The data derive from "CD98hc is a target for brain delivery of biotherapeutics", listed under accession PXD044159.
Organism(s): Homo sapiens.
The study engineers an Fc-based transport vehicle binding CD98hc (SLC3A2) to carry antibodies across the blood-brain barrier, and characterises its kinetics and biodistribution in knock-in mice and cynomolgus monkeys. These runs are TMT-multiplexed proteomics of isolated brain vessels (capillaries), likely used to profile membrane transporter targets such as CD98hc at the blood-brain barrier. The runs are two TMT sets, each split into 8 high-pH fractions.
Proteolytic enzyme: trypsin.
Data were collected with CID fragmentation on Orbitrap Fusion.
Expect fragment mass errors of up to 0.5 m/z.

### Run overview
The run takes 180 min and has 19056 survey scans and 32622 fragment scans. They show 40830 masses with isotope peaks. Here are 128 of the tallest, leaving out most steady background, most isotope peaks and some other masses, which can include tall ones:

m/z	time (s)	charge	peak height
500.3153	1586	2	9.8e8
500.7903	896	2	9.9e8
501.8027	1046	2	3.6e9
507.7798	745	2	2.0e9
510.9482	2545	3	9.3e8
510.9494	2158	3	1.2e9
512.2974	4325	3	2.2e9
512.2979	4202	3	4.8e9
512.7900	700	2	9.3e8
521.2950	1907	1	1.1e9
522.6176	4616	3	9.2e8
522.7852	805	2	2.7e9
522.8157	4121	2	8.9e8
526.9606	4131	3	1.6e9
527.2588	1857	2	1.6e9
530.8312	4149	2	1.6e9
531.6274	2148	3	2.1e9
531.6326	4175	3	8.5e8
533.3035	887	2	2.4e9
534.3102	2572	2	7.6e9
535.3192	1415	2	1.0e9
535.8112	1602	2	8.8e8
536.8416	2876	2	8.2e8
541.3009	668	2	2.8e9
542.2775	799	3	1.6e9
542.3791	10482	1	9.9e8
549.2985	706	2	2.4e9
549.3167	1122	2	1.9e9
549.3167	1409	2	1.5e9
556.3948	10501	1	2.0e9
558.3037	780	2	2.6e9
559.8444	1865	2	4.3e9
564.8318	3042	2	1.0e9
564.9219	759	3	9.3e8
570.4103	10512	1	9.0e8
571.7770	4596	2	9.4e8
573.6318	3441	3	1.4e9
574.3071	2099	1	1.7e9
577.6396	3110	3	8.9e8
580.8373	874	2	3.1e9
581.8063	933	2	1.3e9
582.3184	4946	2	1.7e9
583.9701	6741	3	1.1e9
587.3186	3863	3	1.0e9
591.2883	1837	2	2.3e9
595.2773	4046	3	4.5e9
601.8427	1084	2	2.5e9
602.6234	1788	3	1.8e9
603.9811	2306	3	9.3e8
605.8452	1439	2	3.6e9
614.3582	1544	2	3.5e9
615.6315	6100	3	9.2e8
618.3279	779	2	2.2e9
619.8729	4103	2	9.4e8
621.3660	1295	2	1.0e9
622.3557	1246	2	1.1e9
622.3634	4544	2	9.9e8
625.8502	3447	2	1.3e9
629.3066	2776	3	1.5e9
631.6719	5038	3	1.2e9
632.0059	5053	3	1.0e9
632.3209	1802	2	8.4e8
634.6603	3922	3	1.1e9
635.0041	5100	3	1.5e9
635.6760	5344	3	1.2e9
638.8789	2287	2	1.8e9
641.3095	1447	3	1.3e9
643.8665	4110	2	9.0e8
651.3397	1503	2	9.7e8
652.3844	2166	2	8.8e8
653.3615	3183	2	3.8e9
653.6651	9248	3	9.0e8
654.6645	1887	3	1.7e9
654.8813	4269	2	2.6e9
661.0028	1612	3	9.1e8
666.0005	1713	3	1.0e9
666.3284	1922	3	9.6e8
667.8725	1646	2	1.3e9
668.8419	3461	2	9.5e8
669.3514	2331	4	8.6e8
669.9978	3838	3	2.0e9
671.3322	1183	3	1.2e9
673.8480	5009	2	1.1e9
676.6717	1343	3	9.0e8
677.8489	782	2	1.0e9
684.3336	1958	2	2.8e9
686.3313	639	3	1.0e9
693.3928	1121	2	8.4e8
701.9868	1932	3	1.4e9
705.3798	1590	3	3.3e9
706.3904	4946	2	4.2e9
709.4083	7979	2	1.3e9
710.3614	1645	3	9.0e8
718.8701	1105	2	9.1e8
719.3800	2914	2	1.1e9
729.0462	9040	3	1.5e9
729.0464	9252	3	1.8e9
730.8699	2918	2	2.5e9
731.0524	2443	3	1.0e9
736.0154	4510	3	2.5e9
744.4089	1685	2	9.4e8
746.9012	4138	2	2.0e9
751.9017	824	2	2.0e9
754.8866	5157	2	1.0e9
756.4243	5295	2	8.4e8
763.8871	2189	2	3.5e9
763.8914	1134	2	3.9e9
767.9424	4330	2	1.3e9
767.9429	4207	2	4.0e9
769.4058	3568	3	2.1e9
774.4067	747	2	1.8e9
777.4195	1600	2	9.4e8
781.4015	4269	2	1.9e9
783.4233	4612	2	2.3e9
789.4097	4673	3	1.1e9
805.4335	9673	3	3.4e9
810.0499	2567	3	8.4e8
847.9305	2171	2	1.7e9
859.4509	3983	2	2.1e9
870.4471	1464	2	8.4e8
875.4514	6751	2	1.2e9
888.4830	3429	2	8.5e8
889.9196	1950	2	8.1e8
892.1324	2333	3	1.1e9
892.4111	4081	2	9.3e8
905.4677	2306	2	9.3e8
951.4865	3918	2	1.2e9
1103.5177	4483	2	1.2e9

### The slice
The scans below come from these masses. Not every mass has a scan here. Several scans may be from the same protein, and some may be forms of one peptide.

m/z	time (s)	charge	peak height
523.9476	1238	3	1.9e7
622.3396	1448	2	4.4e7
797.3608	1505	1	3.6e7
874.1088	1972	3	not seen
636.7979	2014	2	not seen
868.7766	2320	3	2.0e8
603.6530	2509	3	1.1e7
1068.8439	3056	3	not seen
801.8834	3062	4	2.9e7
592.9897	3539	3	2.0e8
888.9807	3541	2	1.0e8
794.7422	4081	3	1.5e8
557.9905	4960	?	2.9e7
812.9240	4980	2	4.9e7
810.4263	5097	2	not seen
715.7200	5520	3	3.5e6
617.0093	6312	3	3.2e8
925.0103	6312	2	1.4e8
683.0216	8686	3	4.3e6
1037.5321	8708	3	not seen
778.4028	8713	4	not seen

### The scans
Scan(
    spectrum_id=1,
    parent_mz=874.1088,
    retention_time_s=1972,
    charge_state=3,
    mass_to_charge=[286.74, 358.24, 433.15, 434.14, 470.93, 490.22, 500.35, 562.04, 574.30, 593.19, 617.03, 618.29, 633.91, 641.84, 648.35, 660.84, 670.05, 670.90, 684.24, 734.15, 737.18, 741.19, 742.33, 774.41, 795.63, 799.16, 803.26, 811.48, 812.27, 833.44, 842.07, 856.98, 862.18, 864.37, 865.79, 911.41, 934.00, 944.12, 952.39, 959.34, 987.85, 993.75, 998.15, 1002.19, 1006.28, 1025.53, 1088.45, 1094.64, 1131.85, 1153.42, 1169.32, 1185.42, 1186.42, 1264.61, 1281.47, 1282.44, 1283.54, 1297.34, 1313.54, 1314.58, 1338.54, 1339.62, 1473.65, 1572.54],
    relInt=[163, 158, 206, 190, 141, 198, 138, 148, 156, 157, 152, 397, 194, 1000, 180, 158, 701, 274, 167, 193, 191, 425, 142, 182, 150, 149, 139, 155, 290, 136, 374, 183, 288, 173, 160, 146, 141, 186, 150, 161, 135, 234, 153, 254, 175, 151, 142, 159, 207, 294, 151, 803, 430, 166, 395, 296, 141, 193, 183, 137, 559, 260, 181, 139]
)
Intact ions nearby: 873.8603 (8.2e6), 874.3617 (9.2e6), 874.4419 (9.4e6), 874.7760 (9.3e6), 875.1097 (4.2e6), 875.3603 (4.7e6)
Peak assignments: 358.24 = b2 or y1-H2O; 433.15 = y2; 490.22 = y3; 593.19 = y10++; 618.29 = y4; 660.84 = b13-H2O++; 670.05 = b13++ or y12++; 734.15 = y13++; 774.41 = y6; 803.26 = b16++; 911.41 = b8; 952.39 = b19++; 1002.19 = b20++; 1094.64 = b22++; 1131.85 = y22++; 1153.42 = b11; 1185.42 = y10; 1186.42 = y10 iso1; 1264.61 = y11-H2O; 1281.47 = b12; 1282.44 = b12 iso1; 1338.54 = b13
ID: [+229.1629]-GAP[+15.9949]GPDGNNGAQGPP[+15.9949]GP[+15.9949]QGVQGGK[+229.1629] (45%); [+229.1629]-GAP[+15.9949]GPDGNNGAQGP[+15.9949]P[+15.9949]GPQGVQGGK[+229.1629] (25%); other (30%)
The peaks do not settle the modification site.
From: Collagen alpha-2(I) chain (COL1A2, P08123), if the peptide is right

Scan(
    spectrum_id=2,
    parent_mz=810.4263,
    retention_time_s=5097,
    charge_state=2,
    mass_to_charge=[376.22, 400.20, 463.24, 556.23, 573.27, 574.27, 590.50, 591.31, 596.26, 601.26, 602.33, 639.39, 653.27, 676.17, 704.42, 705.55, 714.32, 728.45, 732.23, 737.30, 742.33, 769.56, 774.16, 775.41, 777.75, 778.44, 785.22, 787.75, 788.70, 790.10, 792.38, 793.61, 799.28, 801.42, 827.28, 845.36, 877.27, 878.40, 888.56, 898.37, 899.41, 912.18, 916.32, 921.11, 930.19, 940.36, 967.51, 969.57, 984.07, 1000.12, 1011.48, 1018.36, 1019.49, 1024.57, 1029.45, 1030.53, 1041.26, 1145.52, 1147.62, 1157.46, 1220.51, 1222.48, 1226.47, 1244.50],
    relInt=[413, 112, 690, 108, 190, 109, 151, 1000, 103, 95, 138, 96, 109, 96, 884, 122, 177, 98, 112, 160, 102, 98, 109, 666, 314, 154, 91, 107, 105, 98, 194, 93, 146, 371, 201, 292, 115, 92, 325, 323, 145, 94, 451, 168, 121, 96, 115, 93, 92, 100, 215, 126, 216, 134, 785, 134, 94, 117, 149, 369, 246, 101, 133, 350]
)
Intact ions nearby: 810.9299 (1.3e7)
Peak assignments: 376.22 = y1; 463.24 = y2; 573.27 = y3-H2O or a5; 591.31 = y3; 601.26 = b5; 704.42 = y4; 705.55 = y4 iso1; 732.23 = b6; 775.41 = y5; 801.42 = p-H2O++; 827.28 = b7-H2O; 845.36 = b7; 888.56 = y6; 898.37 = b8-H2O; 899.41 = b8-H2O iso1; 916.32 = b8; 1011.48 = b9-H2O; 1019.49 = y7; 1029.45 = b9; 1030.53 = b9 iso1; 1147.62 = y8; 1157.46 = b10; 1226.47 = b11-H2O; 1244.50 = b11
ID: EVDEQMLAIQSK[+229.1629] (99%)
From: Tubulin beta-3 chain (TUBB3, Q13509) (or a close relative)

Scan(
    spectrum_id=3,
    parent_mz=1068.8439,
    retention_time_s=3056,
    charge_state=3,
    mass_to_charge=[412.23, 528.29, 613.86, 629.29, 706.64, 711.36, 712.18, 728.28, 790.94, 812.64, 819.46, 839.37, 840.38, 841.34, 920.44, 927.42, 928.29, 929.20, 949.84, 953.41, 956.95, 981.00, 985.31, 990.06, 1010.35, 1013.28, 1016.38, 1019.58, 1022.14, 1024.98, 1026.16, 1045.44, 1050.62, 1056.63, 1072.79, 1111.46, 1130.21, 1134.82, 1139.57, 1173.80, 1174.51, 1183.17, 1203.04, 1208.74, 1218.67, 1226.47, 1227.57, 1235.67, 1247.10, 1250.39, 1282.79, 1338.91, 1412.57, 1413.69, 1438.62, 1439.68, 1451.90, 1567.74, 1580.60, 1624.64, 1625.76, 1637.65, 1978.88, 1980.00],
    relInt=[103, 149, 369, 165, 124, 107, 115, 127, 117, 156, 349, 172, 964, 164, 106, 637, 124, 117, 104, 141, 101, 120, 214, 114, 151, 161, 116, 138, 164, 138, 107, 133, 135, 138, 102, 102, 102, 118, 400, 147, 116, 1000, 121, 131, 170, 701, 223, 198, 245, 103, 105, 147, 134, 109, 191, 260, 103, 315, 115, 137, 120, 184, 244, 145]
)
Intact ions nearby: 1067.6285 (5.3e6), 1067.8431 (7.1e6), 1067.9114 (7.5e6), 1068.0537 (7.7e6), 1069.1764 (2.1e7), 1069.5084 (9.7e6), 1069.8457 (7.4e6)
Peak assignments: 528.29 = y6; 613.86 = y13++; 629.29 = y7; 790.94 = y17++; 819.46 = y18++; 840.38 = b8; 841.34 = b8 iso1; 927.42 = y10; 928.29 = y10 iso1; 953.41 = b9; 956.95 = y20++; 981.00 = b20-H2O++; 985.31 = y21++; 990.06 = b20++; 1010.35 = b10; 1139.57 = b23++; 1183.17 = y25++; 1218.67 = y26++; 1226.47 = y13; 1227.57 = y13 iso1; 1235.67 = b12; 1247.10 = y27++; 1282.79 = y28++; 1412.57 = y15; 1413.69 = y15 iso1; 1439.68 = b14; 1451.90 = b30++; 1567.74 = b15; 1580.60 = y17; 1624.64 = b16; 1625.76 = b16 iso1; 1637.65 = y18; 1978.88 = b20; 1980.00 = b20 iso1
ID: [+229.1629]-GP[+15.9949]P[+15.9949]GAAGAP[+15.9949]GPQGFQGPAGEP[+15.9949]GEP[+15.9949]GQTGPAGAR (70%); other (30%)
From: Collagen alpha-2(I) chain (COL1A2, P08123), if the peptide is right

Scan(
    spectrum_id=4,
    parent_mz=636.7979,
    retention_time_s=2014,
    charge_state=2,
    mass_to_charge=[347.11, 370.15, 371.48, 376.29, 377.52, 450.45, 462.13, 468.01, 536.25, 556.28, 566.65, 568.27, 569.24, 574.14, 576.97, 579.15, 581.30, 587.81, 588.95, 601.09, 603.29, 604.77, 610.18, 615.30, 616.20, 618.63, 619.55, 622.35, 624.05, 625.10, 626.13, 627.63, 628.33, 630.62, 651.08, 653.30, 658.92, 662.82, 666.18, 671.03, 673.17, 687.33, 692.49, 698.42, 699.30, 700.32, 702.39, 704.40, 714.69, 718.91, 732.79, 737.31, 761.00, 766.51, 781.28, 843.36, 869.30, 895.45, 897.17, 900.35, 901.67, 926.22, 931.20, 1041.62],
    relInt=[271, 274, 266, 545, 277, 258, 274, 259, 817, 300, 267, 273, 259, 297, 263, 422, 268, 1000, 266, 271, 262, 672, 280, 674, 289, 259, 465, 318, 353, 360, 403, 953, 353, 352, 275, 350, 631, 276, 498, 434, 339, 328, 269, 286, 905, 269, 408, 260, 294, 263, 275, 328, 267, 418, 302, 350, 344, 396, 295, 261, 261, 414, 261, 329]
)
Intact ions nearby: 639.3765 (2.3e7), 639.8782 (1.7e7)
Peak assignments: 347.11 = b3; 376.29 = y1; 536.25 = y2; 574.14 = b6; 627.63 = p-H2O++; 699.30 = y3; 700.32 = y3 iso1; 737.31 = b7; 869.30 = y5; 897.17 = b8; 926.22 = y6; 1041.62 = y7
ID: C[+57.0215]ADGGLYC[+57.0215]K[+229.1629] (99%)
From: 1,4-alpha-glucan-branching enzyme (GBE1, Q04446)

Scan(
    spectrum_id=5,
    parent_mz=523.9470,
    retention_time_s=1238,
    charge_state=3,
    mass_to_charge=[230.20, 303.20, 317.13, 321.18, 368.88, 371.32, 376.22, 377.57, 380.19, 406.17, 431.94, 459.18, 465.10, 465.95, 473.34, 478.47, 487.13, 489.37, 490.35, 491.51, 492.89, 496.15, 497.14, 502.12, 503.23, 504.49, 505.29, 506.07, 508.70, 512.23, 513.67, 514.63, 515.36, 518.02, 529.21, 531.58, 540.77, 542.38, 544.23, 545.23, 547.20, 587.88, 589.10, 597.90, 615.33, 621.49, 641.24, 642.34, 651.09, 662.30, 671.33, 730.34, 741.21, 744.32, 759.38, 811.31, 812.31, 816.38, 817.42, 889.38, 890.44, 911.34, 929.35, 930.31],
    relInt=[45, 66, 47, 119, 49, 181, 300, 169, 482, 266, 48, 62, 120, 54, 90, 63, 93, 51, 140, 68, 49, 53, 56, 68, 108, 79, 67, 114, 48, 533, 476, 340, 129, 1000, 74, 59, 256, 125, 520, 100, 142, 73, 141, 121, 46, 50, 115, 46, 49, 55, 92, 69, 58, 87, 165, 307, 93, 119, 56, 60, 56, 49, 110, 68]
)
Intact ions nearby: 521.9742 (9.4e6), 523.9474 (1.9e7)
Peak assignments: 376.22 = y1; 377.57 = b6++; 380.19 = y5++; 406.17 = b7++; 459.18 = a3; 465.10 = y7++; 487.13 = b3; 490.35 = y2; 503.23 = b9-H2O++; 512.23 = b9++; 513.67 = y8++; 518.02 = p-H2O+++; 540.77 = b10++; 542.38 = y9++; 544.23 = b4; 545.23 = b4 iso1; 547.20 = y3; 597.90 = b11++; 641.24 = b5; 662.30 = y4; 759.38 = y5; 811.31 = b7; 812.31 = b7 iso1; 816.38 = y6; 817.42 = y6 iso1; 929.35 = y7; 930.31 = y7 iso1
ID: [+229.1629]-GP[+15.9949]SGPP[+15.9949]GPDGNK[+229.1629] (70%); other (30%)
From: Collagen alpha-2(I) chain (COL1A2, P08123), if the peptide is right

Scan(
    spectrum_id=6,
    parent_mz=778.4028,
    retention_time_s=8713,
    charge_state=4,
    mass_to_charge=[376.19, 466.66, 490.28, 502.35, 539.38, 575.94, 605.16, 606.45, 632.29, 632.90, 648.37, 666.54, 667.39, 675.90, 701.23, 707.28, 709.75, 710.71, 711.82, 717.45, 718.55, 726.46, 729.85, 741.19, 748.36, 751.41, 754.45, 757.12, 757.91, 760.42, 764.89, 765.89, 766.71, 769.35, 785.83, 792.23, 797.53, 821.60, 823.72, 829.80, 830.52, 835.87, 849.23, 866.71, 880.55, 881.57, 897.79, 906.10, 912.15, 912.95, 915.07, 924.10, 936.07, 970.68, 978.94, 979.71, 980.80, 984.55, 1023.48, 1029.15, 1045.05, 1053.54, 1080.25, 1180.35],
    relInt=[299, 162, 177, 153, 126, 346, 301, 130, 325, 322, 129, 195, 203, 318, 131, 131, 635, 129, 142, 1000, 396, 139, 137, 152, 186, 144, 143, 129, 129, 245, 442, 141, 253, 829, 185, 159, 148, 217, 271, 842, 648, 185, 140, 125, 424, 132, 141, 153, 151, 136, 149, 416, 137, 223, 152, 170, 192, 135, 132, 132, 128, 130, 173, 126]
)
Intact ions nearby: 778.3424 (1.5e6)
Peak assignments: 376.19 = y1; 490.28 = y2; 502.35 = b3; 605.16 = y3; 829.80 = y14++; 849.23 = b6; 880.55 = y15++; 924.10 = y16++; 1045.05 = y18++
ID: [+229.1629]-TGNAYLTAELSTPDGSVADGEILDNK[+229.1629] with an M+1 precursor (90%)
From: Tripartite motif-containing protein 2 (TRIM2, Q9C040)

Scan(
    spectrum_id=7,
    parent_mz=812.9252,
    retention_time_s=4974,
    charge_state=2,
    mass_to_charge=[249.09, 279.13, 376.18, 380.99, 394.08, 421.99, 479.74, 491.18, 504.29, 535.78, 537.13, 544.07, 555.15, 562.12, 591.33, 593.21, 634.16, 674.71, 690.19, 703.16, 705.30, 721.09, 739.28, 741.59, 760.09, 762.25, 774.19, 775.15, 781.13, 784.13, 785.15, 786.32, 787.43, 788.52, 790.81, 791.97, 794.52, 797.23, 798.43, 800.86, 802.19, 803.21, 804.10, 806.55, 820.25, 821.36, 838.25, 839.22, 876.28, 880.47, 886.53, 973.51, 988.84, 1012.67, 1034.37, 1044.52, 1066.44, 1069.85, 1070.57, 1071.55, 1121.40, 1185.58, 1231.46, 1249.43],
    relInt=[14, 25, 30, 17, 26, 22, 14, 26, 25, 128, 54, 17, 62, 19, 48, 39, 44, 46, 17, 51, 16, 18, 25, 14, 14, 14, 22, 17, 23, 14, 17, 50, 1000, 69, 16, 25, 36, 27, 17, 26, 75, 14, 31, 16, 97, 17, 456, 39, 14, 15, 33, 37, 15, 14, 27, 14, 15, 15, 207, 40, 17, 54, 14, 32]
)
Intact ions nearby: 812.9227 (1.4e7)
Peak assignments: 376.18 = y1; 421.99 = b3-H2O; 504.29 = y2; 535.78 = y8++; 537.13 = b4-H2O; 555.15 = b4; 591.33 = y3; 593.21 = y9++; 634.16 = b5-H2O; 674.71 = y10++; 739.28 = b6; 787.43 = y5; 788.52 = y5 iso1; 820.25 = b7-H2O; 821.36 = b7-H2O iso1; 838.25 = b7; 839.22 = b7 iso1; 886.53 = y6; 973.51 = y7; 1034.37 = b9; 1070.57 = y8; 1071.55 = y8 iso1; 1121.40 = b10; 1185.58 = y9; 1249.43 = b11
ID: EFYDPSVPVSQK[+229.1629] (99%)
From: Claudin-5 (CLDN5, O00501)

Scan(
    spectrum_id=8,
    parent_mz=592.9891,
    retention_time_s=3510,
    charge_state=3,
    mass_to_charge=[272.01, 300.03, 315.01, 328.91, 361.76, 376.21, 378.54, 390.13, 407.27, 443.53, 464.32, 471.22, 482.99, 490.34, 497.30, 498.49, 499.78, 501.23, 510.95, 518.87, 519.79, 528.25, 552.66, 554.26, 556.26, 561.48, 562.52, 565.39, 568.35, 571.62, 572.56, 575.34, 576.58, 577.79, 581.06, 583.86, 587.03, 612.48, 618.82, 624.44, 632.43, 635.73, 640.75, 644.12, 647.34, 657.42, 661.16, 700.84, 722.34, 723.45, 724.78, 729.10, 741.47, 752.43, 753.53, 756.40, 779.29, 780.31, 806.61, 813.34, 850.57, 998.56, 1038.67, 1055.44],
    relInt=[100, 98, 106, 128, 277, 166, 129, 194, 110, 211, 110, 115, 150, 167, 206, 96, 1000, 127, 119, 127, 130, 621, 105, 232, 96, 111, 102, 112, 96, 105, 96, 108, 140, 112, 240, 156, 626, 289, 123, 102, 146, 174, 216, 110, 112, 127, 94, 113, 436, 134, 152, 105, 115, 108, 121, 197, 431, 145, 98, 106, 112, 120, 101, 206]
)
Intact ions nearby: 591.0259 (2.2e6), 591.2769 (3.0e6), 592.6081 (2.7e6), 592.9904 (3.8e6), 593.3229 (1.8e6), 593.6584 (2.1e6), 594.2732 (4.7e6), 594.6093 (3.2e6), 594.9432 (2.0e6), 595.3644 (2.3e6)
Peak assignments: 361.76 = y8++; 390.13 = y9++; 482.99 = y11++; 497.30 = y5; 499.78 = b9++; 501.23 = a3; 528.25 = b10++; 554.26 = y6; 587.03 = p-H2O+++; 612.48 = b12++; 640.75 = b13++; 657.42 = b5; 722.34 = y8; 723.45 = y8 iso1; 724.78 = b15++; 753.53 = b16++; 756.40 = b6; 779.29 = y9; 780.31 = y9 iso1; 813.34 = b7; 998.56 = b9; 1055.44 = b10
ID: [+229.1629]-GEIGAVGNAGPAGPAGPR (99%)
From: Collagen alpha-2(I) chain (COL1A2, P08123)

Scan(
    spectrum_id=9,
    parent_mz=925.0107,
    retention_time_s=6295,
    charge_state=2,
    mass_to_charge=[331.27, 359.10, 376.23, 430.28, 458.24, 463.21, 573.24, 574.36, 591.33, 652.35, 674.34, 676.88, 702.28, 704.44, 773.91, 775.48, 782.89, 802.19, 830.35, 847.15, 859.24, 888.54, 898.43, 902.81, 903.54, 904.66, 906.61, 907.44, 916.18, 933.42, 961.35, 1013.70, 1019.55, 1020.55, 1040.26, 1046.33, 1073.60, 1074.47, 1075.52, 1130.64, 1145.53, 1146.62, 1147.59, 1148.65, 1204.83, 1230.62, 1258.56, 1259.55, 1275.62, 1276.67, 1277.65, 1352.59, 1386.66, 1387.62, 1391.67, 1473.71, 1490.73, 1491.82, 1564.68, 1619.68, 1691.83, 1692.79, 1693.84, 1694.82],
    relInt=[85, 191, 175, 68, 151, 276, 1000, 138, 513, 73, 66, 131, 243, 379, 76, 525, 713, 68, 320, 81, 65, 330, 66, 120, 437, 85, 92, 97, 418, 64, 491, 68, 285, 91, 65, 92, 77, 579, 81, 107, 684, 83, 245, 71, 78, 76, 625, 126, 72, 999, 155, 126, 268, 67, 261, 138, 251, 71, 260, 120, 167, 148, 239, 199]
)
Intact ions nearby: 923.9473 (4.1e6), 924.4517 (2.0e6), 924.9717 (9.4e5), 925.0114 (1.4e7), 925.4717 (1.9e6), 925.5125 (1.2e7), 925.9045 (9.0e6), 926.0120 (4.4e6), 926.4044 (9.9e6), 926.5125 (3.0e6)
Compared with scan 2, this peptide measures about 229.17 Da heavier. Shared peaks include scan 2's y1, y2, y3, y4, y5, y6, y7 and y8. Shifted by that mass: that scan's b5 to 830.35, b6 to 961.35, b7 to 1074.47, b8 to 1145.53, b9 to 1258.56.
Peak assignments: 331.27 = a1; 359.10 = b1; 376.23 = y1; 430.28 = a2; 458.24 = b2; 463.21 = y2; 573.24 = b3; 574.36 = b3 iso1; 591.33 = y3; 674.34 = a4; 702.28 = b4; 704.44 = y4; 775.48 = y5; 830.35 = b5; 888.54 = y6; 916.18 = p-H2O++; 933.42 = a6; 961.35 = b6; 1019.55 = y7; 1020.55 = y7 iso1; 1074.47 = b7; 1075.52 = b7 iso1; 1130.64 = y8-NH3; 1145.53 = b8; 1146.62 = b8 iso1; 1147.59 = y8; 1148.65 = y8 iso1; 1230.62 = a9; 1258.56 = b9; 1259.55 = b9 iso1; 1276.67 = y9; 1277.65 = y9 iso1; 1386.66 = b10; 1387.62 = b10 iso1; 1391.67 = y10; 1473.71 = b11; 1490.73 = y11; 1491.82 = y11 iso1
ID: [+229.1629]-EVDEQMLAIQSK[+229.1629] (99%)
From: Tubulin beta-3 chain (TUBB3, Q13509) (or a close relative)

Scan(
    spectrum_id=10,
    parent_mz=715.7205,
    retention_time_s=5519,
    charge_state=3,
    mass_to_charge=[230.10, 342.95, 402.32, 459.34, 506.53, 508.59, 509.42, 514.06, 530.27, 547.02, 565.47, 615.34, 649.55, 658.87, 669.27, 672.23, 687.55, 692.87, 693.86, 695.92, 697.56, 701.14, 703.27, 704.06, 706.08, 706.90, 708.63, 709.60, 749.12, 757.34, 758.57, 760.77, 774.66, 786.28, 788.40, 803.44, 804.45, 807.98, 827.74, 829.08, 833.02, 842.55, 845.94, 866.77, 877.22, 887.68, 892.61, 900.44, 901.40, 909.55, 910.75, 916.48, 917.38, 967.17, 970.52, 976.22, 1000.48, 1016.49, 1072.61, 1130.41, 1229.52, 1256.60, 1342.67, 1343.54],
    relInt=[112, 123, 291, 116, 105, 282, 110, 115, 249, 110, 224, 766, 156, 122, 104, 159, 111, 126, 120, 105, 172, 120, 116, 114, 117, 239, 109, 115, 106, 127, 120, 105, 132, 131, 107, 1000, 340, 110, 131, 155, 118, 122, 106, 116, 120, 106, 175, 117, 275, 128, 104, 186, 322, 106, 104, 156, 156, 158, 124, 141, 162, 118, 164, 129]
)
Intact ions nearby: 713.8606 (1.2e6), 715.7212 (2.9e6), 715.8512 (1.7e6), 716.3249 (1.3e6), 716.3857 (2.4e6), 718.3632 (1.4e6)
Peak assignments: 402.32 = y7++; 565.47 = y10++; 615.34 = b9++ or y11++; 788.40 = b5; 803.44 = y7; 804.45 = y7 iso1; 916.48 = y8; 917.38 = b6; 1016.49 = b7; 1229.52 = b9; 1342.67 = b10; 1343.54 = b10 iso1
ID: [+229.1629]-SNLDEEVNVIPPHTPVR (99%)
From: Retinoblastoma-associated protein (RB1, P06400)

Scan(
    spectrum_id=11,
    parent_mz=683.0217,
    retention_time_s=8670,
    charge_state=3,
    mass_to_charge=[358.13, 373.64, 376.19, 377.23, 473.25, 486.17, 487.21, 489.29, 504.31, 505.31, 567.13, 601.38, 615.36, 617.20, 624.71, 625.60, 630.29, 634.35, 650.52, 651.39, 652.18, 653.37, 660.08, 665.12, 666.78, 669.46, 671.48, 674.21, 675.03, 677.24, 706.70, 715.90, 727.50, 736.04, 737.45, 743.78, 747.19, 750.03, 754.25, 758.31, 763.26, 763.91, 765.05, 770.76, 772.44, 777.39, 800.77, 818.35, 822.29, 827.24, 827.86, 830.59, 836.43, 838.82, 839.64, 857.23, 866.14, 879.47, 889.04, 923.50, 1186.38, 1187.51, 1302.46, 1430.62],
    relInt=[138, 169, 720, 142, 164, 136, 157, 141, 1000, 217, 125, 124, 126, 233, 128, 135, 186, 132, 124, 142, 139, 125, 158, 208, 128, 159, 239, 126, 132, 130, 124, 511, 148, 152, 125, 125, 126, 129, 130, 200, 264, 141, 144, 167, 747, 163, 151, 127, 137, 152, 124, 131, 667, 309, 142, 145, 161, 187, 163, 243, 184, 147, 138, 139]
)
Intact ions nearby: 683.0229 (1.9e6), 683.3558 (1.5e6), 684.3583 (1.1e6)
Peak assignments: 373.64 = y4++; 376.19 = y1; 377.23 = y1 iso1; 486.17 = b5; 487.21 = y2-NH3; 504.31 = y2; 505.31 = y2 iso1; 617.20 = y3; 651.39 = b12++; 677.24 = p-H2O+++; 715.90 = b13++; 763.26 = b14-H2O++; 772.44 = b14++; 836.43 = b15++; 838.82 = y12++; 1186.38 = b11; 1187.51 = b11 iso1; 1430.62 = b13
ID: ASIVDDIHSTFDELQK[+229.1629] (99%)
From: Tripartite motif-containing protein 2 (TRIM2, Q9C040)

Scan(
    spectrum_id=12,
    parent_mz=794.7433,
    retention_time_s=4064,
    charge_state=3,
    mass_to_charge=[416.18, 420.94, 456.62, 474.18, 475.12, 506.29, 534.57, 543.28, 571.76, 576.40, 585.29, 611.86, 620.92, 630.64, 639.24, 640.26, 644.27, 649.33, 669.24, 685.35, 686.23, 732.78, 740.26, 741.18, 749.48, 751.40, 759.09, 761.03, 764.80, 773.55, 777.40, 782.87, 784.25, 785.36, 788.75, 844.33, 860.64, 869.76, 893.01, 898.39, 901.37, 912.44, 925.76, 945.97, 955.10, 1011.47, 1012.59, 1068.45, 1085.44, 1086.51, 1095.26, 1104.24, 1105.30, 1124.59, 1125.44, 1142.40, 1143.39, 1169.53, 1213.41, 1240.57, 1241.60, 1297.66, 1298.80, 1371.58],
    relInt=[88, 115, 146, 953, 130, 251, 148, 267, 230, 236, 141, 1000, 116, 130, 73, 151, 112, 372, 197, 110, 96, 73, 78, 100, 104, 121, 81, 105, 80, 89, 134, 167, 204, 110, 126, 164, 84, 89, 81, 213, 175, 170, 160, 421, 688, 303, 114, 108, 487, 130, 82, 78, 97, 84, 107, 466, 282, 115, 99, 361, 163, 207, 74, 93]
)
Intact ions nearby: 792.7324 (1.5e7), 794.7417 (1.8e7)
Peak assignments: 416.18 = b2; 474.18 = y4; 475.12 = y4 iso1; 543.28 = y11++; 571.76 = y12++; 611.86 = b12-H2O++; 620.92 = b12++; 640.26 = b13-H2O++; 644.27 = y6; 649.33 = b13++; 685.35 = b5; 761.03 = b16-H2O++; 784.25 = b6; 785.36 = b6 iso1; 788.75 = p-H2O+++; 844.33 = y8; 898.39 = b19++; 901.37 = y9; 912.44 = b8; 945.97 = b20-H2O++; 955.10 = b20++; 1011.47 = b9 or b21++; 1068.45 = b10 or y11-NH3; 1085.44 = y11; 1086.51 = y11 iso1; 1125.44 = y12-NH3; 1142.40 = y12; 1143.39 = y12 iso1; 1169.53 = b11; 1213.41 = y13; 1240.57 = b12; 1241.60 = b12 iso1; 1297.66 = b13; 1298.80 = b13 iso1; 1371.58 = y15
ID: [+229.1629]-GEP[+15.9949]GVVGAVGTAGPSGP[+15.9949]SGLP[+15.9949]GER (40%); other (60%)
From: Collagen alpha-2(I) chain (COL1A2, P08123), if the peptide is right

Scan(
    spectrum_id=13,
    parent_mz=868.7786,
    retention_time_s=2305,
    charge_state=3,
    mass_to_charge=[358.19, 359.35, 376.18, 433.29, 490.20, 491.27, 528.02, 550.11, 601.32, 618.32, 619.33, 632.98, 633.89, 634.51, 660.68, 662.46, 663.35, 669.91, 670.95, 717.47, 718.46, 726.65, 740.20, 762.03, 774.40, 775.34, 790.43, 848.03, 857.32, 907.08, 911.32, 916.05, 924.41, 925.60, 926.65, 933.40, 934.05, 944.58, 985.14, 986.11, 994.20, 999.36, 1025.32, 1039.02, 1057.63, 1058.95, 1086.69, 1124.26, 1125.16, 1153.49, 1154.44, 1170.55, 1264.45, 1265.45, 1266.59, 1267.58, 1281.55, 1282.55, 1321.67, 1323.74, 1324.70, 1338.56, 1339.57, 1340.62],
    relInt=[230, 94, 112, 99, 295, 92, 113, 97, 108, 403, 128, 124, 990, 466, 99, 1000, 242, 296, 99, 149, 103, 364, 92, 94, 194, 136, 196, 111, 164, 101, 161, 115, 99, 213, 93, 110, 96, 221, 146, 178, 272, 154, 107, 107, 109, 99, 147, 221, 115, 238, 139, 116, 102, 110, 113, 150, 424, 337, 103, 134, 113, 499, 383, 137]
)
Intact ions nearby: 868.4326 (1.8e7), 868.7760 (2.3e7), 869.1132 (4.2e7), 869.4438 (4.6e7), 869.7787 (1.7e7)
Peak assignments: 358.19 = b2; 376.18 = y1; 433.29 = y2; 490.20 = y3; 491.27 = y3 iso1; 601.32 = y4-NH3; 618.32 = y4; 619.33 = y4 iso1; 633.89 = y11++; 662.46 = y12++; 669.91 = b13++; 717.47 = y5; 726.65 = y13++; 762.03 = y14++; 774.40 = y6; 790.43 = y15++; 907.08 = b18-H2O++; 911.32 = b8; 916.05 = b18++; 933.40 = y18++; 944.58 = b19++; 985.14 = b20-H2O++; 994.20 = b20++; 1039.02 = y20++; 1086.69 = b22++; 1124.26 = y22++; 1153.49 = b11; 1154.44 = b11 iso1; 1266.59 = y11; 1281.55 = b12; 1282.55 = b12 iso1; 1323.74 = y12; 1324.70 = y12 iso1; 1338.56 = b13; 1339.57 = b13 iso1
ID: [+229.1629]-GAP[+15.9949]GPDGNNGAQGPP[+15.9949]GPQGVQGGK[+229.1629] (70%); other (30%)
From: Collagen alpha-2(I) chain (COL1A2, P08123), if the peptide is right

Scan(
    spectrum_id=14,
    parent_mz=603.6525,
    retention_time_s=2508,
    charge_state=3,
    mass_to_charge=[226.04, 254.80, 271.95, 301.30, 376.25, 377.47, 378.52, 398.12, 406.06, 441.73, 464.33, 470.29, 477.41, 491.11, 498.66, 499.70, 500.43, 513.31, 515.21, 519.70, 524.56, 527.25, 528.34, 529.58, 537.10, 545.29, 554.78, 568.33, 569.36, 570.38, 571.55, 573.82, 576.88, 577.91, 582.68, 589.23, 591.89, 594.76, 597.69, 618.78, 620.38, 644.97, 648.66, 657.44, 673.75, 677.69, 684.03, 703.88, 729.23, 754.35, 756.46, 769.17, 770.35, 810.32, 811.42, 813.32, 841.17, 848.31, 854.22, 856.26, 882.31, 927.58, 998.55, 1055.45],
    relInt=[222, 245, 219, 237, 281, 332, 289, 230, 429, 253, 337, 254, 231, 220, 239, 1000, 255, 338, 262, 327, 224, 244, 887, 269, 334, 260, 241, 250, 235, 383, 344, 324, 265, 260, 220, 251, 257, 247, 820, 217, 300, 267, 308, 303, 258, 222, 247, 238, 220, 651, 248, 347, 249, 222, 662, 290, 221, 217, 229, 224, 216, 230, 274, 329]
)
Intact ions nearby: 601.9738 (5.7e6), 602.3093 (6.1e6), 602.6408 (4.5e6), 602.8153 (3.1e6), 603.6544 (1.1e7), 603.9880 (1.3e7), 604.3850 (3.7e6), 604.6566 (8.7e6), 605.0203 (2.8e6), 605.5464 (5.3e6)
Compared with scan 8, the neutral mass is about 31.99 Da heavier. Shared peaks include that scan's b5, b6, b7, b9, b9++, b10 and b10++. Moved by the same mass, divided by the ion's charge: that scan's b16++ to 769.17, y8 to 754.35, y9 to 811.42, y9++ to 406.06, y11++ to 498.66.
Peak assignments: 406.06 = y9++; 441.73 = y10++; 498.66 = y11++; 499.70 = b9++; 513.31 = y5; 527.25 = y12++; 528.34 = b10++; 568.33 = b4-H2O or y13-NH3++; 570.38 = y6; 576.88 = y13++; 597.69 = p-H2O+++; 620.38 = b12++; 648.66 = b13++; 657.44 = b5; 754.35 = y8; 756.46 = b6; 769.17 = b16++; 811.42 = y9; 813.32 = b7; 882.31 = y10; 927.58 = b8; 998.55 = b9; 1055.45 = b10
ID: [+229.1629]-GEIGAVGNAGP[+15.9949]AGP[+15.9949]AGPR (50%); [+229.1629]-GEIGAVGNAGP[+15.9949]AGPAGP[+15.9949]R (25%); other (25%)
The peaks do not settle the modification site.
From: Collagen alpha-2(I) chain (COL1A2, P08123), if the peptide is right

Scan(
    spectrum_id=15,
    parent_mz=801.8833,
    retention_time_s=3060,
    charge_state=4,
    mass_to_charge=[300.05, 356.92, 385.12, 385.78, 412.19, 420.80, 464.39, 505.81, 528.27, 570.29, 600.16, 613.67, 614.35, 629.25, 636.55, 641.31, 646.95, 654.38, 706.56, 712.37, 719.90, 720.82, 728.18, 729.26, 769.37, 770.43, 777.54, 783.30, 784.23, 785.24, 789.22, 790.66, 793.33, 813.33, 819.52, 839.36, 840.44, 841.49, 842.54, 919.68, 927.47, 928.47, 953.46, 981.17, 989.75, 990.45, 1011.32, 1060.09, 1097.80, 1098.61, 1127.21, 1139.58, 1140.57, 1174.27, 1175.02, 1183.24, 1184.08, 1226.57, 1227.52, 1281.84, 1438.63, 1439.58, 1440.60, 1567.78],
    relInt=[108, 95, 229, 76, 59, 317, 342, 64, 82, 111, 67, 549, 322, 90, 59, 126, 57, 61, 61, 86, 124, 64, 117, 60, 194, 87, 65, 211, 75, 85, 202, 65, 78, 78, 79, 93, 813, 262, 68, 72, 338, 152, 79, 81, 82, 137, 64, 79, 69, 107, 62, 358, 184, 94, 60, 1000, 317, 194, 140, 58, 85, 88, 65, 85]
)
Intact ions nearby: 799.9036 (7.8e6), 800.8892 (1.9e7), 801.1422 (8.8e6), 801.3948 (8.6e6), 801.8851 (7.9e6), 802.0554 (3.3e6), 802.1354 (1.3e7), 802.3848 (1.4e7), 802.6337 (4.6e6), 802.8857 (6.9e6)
Peak assignments: 356.92 = b6++; 420.80 = b8++; 464.39 = y10++; 505.81 = b10++; 528.27 = y6; 570.29 = b4; 613.67 = y13++; 629.25 = y7; 641.31 = b5; 712.37 = b6; 769.37 = b7; 770.43 = b7 iso1; 819.52 = y18++; 840.44 = b8; 841.49 = b8 iso1; 927.47 = y10; 928.47 = y10 iso1; 953.46 = b9; 981.17 = b20-H2O++; 990.45 = b20++; 1139.58 = b23++; 1174.27 = y25-H2O++; 1183.24 = y25++; 1226.57 = y13; 1227.52 = y13 iso1; 1439.58 = b14; 1440.60 = b14 iso1; 1567.78 = b15
ID: [+229.1629]-GP[+15.9949]P[+15.9949]GAAGAP[+15.9949]GPQGFQGPAGEP[+15.9949]GEP[+15.9949]GQTGPAGAR (35%); other (65%)
From: Collagen alpha-2(I) chain (COL1A2, P08123), if the peptide is right

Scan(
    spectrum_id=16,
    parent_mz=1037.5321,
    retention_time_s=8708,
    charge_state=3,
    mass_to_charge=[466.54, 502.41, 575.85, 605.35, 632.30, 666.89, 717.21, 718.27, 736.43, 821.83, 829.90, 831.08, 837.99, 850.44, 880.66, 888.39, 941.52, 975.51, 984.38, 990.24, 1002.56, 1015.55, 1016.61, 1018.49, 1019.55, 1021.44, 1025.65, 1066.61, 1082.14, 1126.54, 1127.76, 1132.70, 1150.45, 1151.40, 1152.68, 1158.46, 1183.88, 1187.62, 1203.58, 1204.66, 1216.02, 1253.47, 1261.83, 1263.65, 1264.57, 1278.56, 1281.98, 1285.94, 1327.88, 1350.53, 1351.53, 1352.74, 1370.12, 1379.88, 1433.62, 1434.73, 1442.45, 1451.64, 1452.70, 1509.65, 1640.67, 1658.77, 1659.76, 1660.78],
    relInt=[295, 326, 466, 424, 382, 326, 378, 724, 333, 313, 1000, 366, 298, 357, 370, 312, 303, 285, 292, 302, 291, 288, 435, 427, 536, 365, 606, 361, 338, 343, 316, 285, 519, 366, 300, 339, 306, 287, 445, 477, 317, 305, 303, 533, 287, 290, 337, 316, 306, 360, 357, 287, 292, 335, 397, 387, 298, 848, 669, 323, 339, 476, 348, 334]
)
Peak assignments: 605.35 = y3; 718.27 = y4; 736.43 = b5; 829.90 = y14++; 880.66 = y15++; 1021.44 = b8; 1066.61 = b20-H2O++; 1132.70 = y8; 1150.45 = b9; 1151.40 = b9 iso1; 1187.62 = y21++ or b22-H2O++; 1203.58 = y9; 1253.47 = b23++; 1263.65 = b10; 1264.57 = b10 iso1; 1350.53 = b11; 1351.53 = b11 iso1; 1433.62 = b12-H2O; 1434.73 = b12-H2O iso1; 1451.64 = b12; 1452.70 = b12 iso1; 1658.77 = y14; 1659.76 = y14 iso1
ID: [+229.1629]-TGNAYLTAELSTPDGSVADGEILDNK[+229.1629] with an M+1 precursor (60%); [+229.1629]-TGN[+0.9840]AYLTAELSTPDGSVADGEILDNK[+229.1629] (10%); other (30%)
The 1 Da shift has two readings: isotope or deamidation.
From: Tripartite motif-containing protein 2 (TRIM2, Q9C040), if the peptide is right

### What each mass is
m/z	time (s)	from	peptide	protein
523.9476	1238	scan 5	[+229.1629]-GP[+15.9949]SGPP[+15.9949]GPDGNK[+229.1629] (uncertain)	COL1A2, if the peptide is right
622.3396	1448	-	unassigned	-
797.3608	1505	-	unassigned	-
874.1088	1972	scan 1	[+229.1629]-GAP[+15.9949]GPDGNNGAQGPP[+15.9949]GP[+15.9949]QGVQGGK[+229.1629] (only a guess)	COL1A2, if the peptide is right
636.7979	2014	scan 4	C[+57.0215]ADGGLYC[+57.0215]K[+229.1629]	GBE1
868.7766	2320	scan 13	[+229.1629]-GAP[+15.9949]GPDGNNGAQGPP[+15.9949]GPQGVQGGK[+229.1629] (uncertain)	COL1A2, if the peptide is right
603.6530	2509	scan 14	[+229.1629]-GEIGAVGNAGP[+15.9949]AGP[+15.9949]AGPR (uncertain)	COL1A2, if the peptide is right
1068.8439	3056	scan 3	[+229.1629]-GP[+15.9949]P[+15.9949]GAAGAP[+15.9949]GPQGFQGPAGEP[+15.9949]GEP[+15.9949]GQTGPAGAR (uncertain)	COL1A2, if the peptide is right
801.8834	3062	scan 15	[+229.1629]-GP[+15.9949]P[+15.9949]GAAGAP[+15.9949]GPQGFQGPAGEP[+15.9949]GEP[+15.9949]GQTGPAGAR (only a guess)	COL1A2, if the peptide is right
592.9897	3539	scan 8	[+229.1629]-GEIGAVGNAGPAGPAGPR	COL1A2
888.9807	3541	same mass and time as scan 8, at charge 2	[+229.1629]-GEIGAVGNAGPAGPAGPR	COL1A2
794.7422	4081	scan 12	[+229.1629]-GEP[+15.9949]GVVGAVGTAGPSGP[+15.9949]SGLP[+15.9949]GER (only a guess)	COL1A2, if the peptide is right
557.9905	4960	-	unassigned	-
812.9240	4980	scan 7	EFYDPSVPVSQK[+229.1629]	CLDN5
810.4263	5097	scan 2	EVDEQMLAIQSK[+229.1629]	TUBB3 (or a close relative)
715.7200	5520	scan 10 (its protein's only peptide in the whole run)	[+229.1629]-SNLDEEVNVIPPHTPVR	RB1 (rests on one peptide)
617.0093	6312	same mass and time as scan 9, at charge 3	[+229.1629]-EVDEQMLAIQSK[+229.1629]	TUBB3 (or a close relative)
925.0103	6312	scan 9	[+229.1629]-EVDEQMLAIQSK[+229.1629]	TUBB3 (or a close relative)
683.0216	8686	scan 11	ASIVDDIHSTFDELQK[+229.1629]	TRIM2
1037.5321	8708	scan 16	[+229.1629]-TGNAYLTAELSTPDGSVADGEILDNK[+229.1629] with an M+1 precursor (uncertain)	TRIM2, if the peptide is right
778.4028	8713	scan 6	[+229.1629]-TGNAYLTAELSTPDGSVADGEILDNK[+229.1629] with an M+1 precursor	TRIM2

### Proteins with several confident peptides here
- Scans 6 and 11: 2 peptides of Tripartite motif-containing protein 2 (TRIM2, Q9C040). These scans cover residues 198-213 and 360-385 of its 744 residues. Scan 16 may belong here too.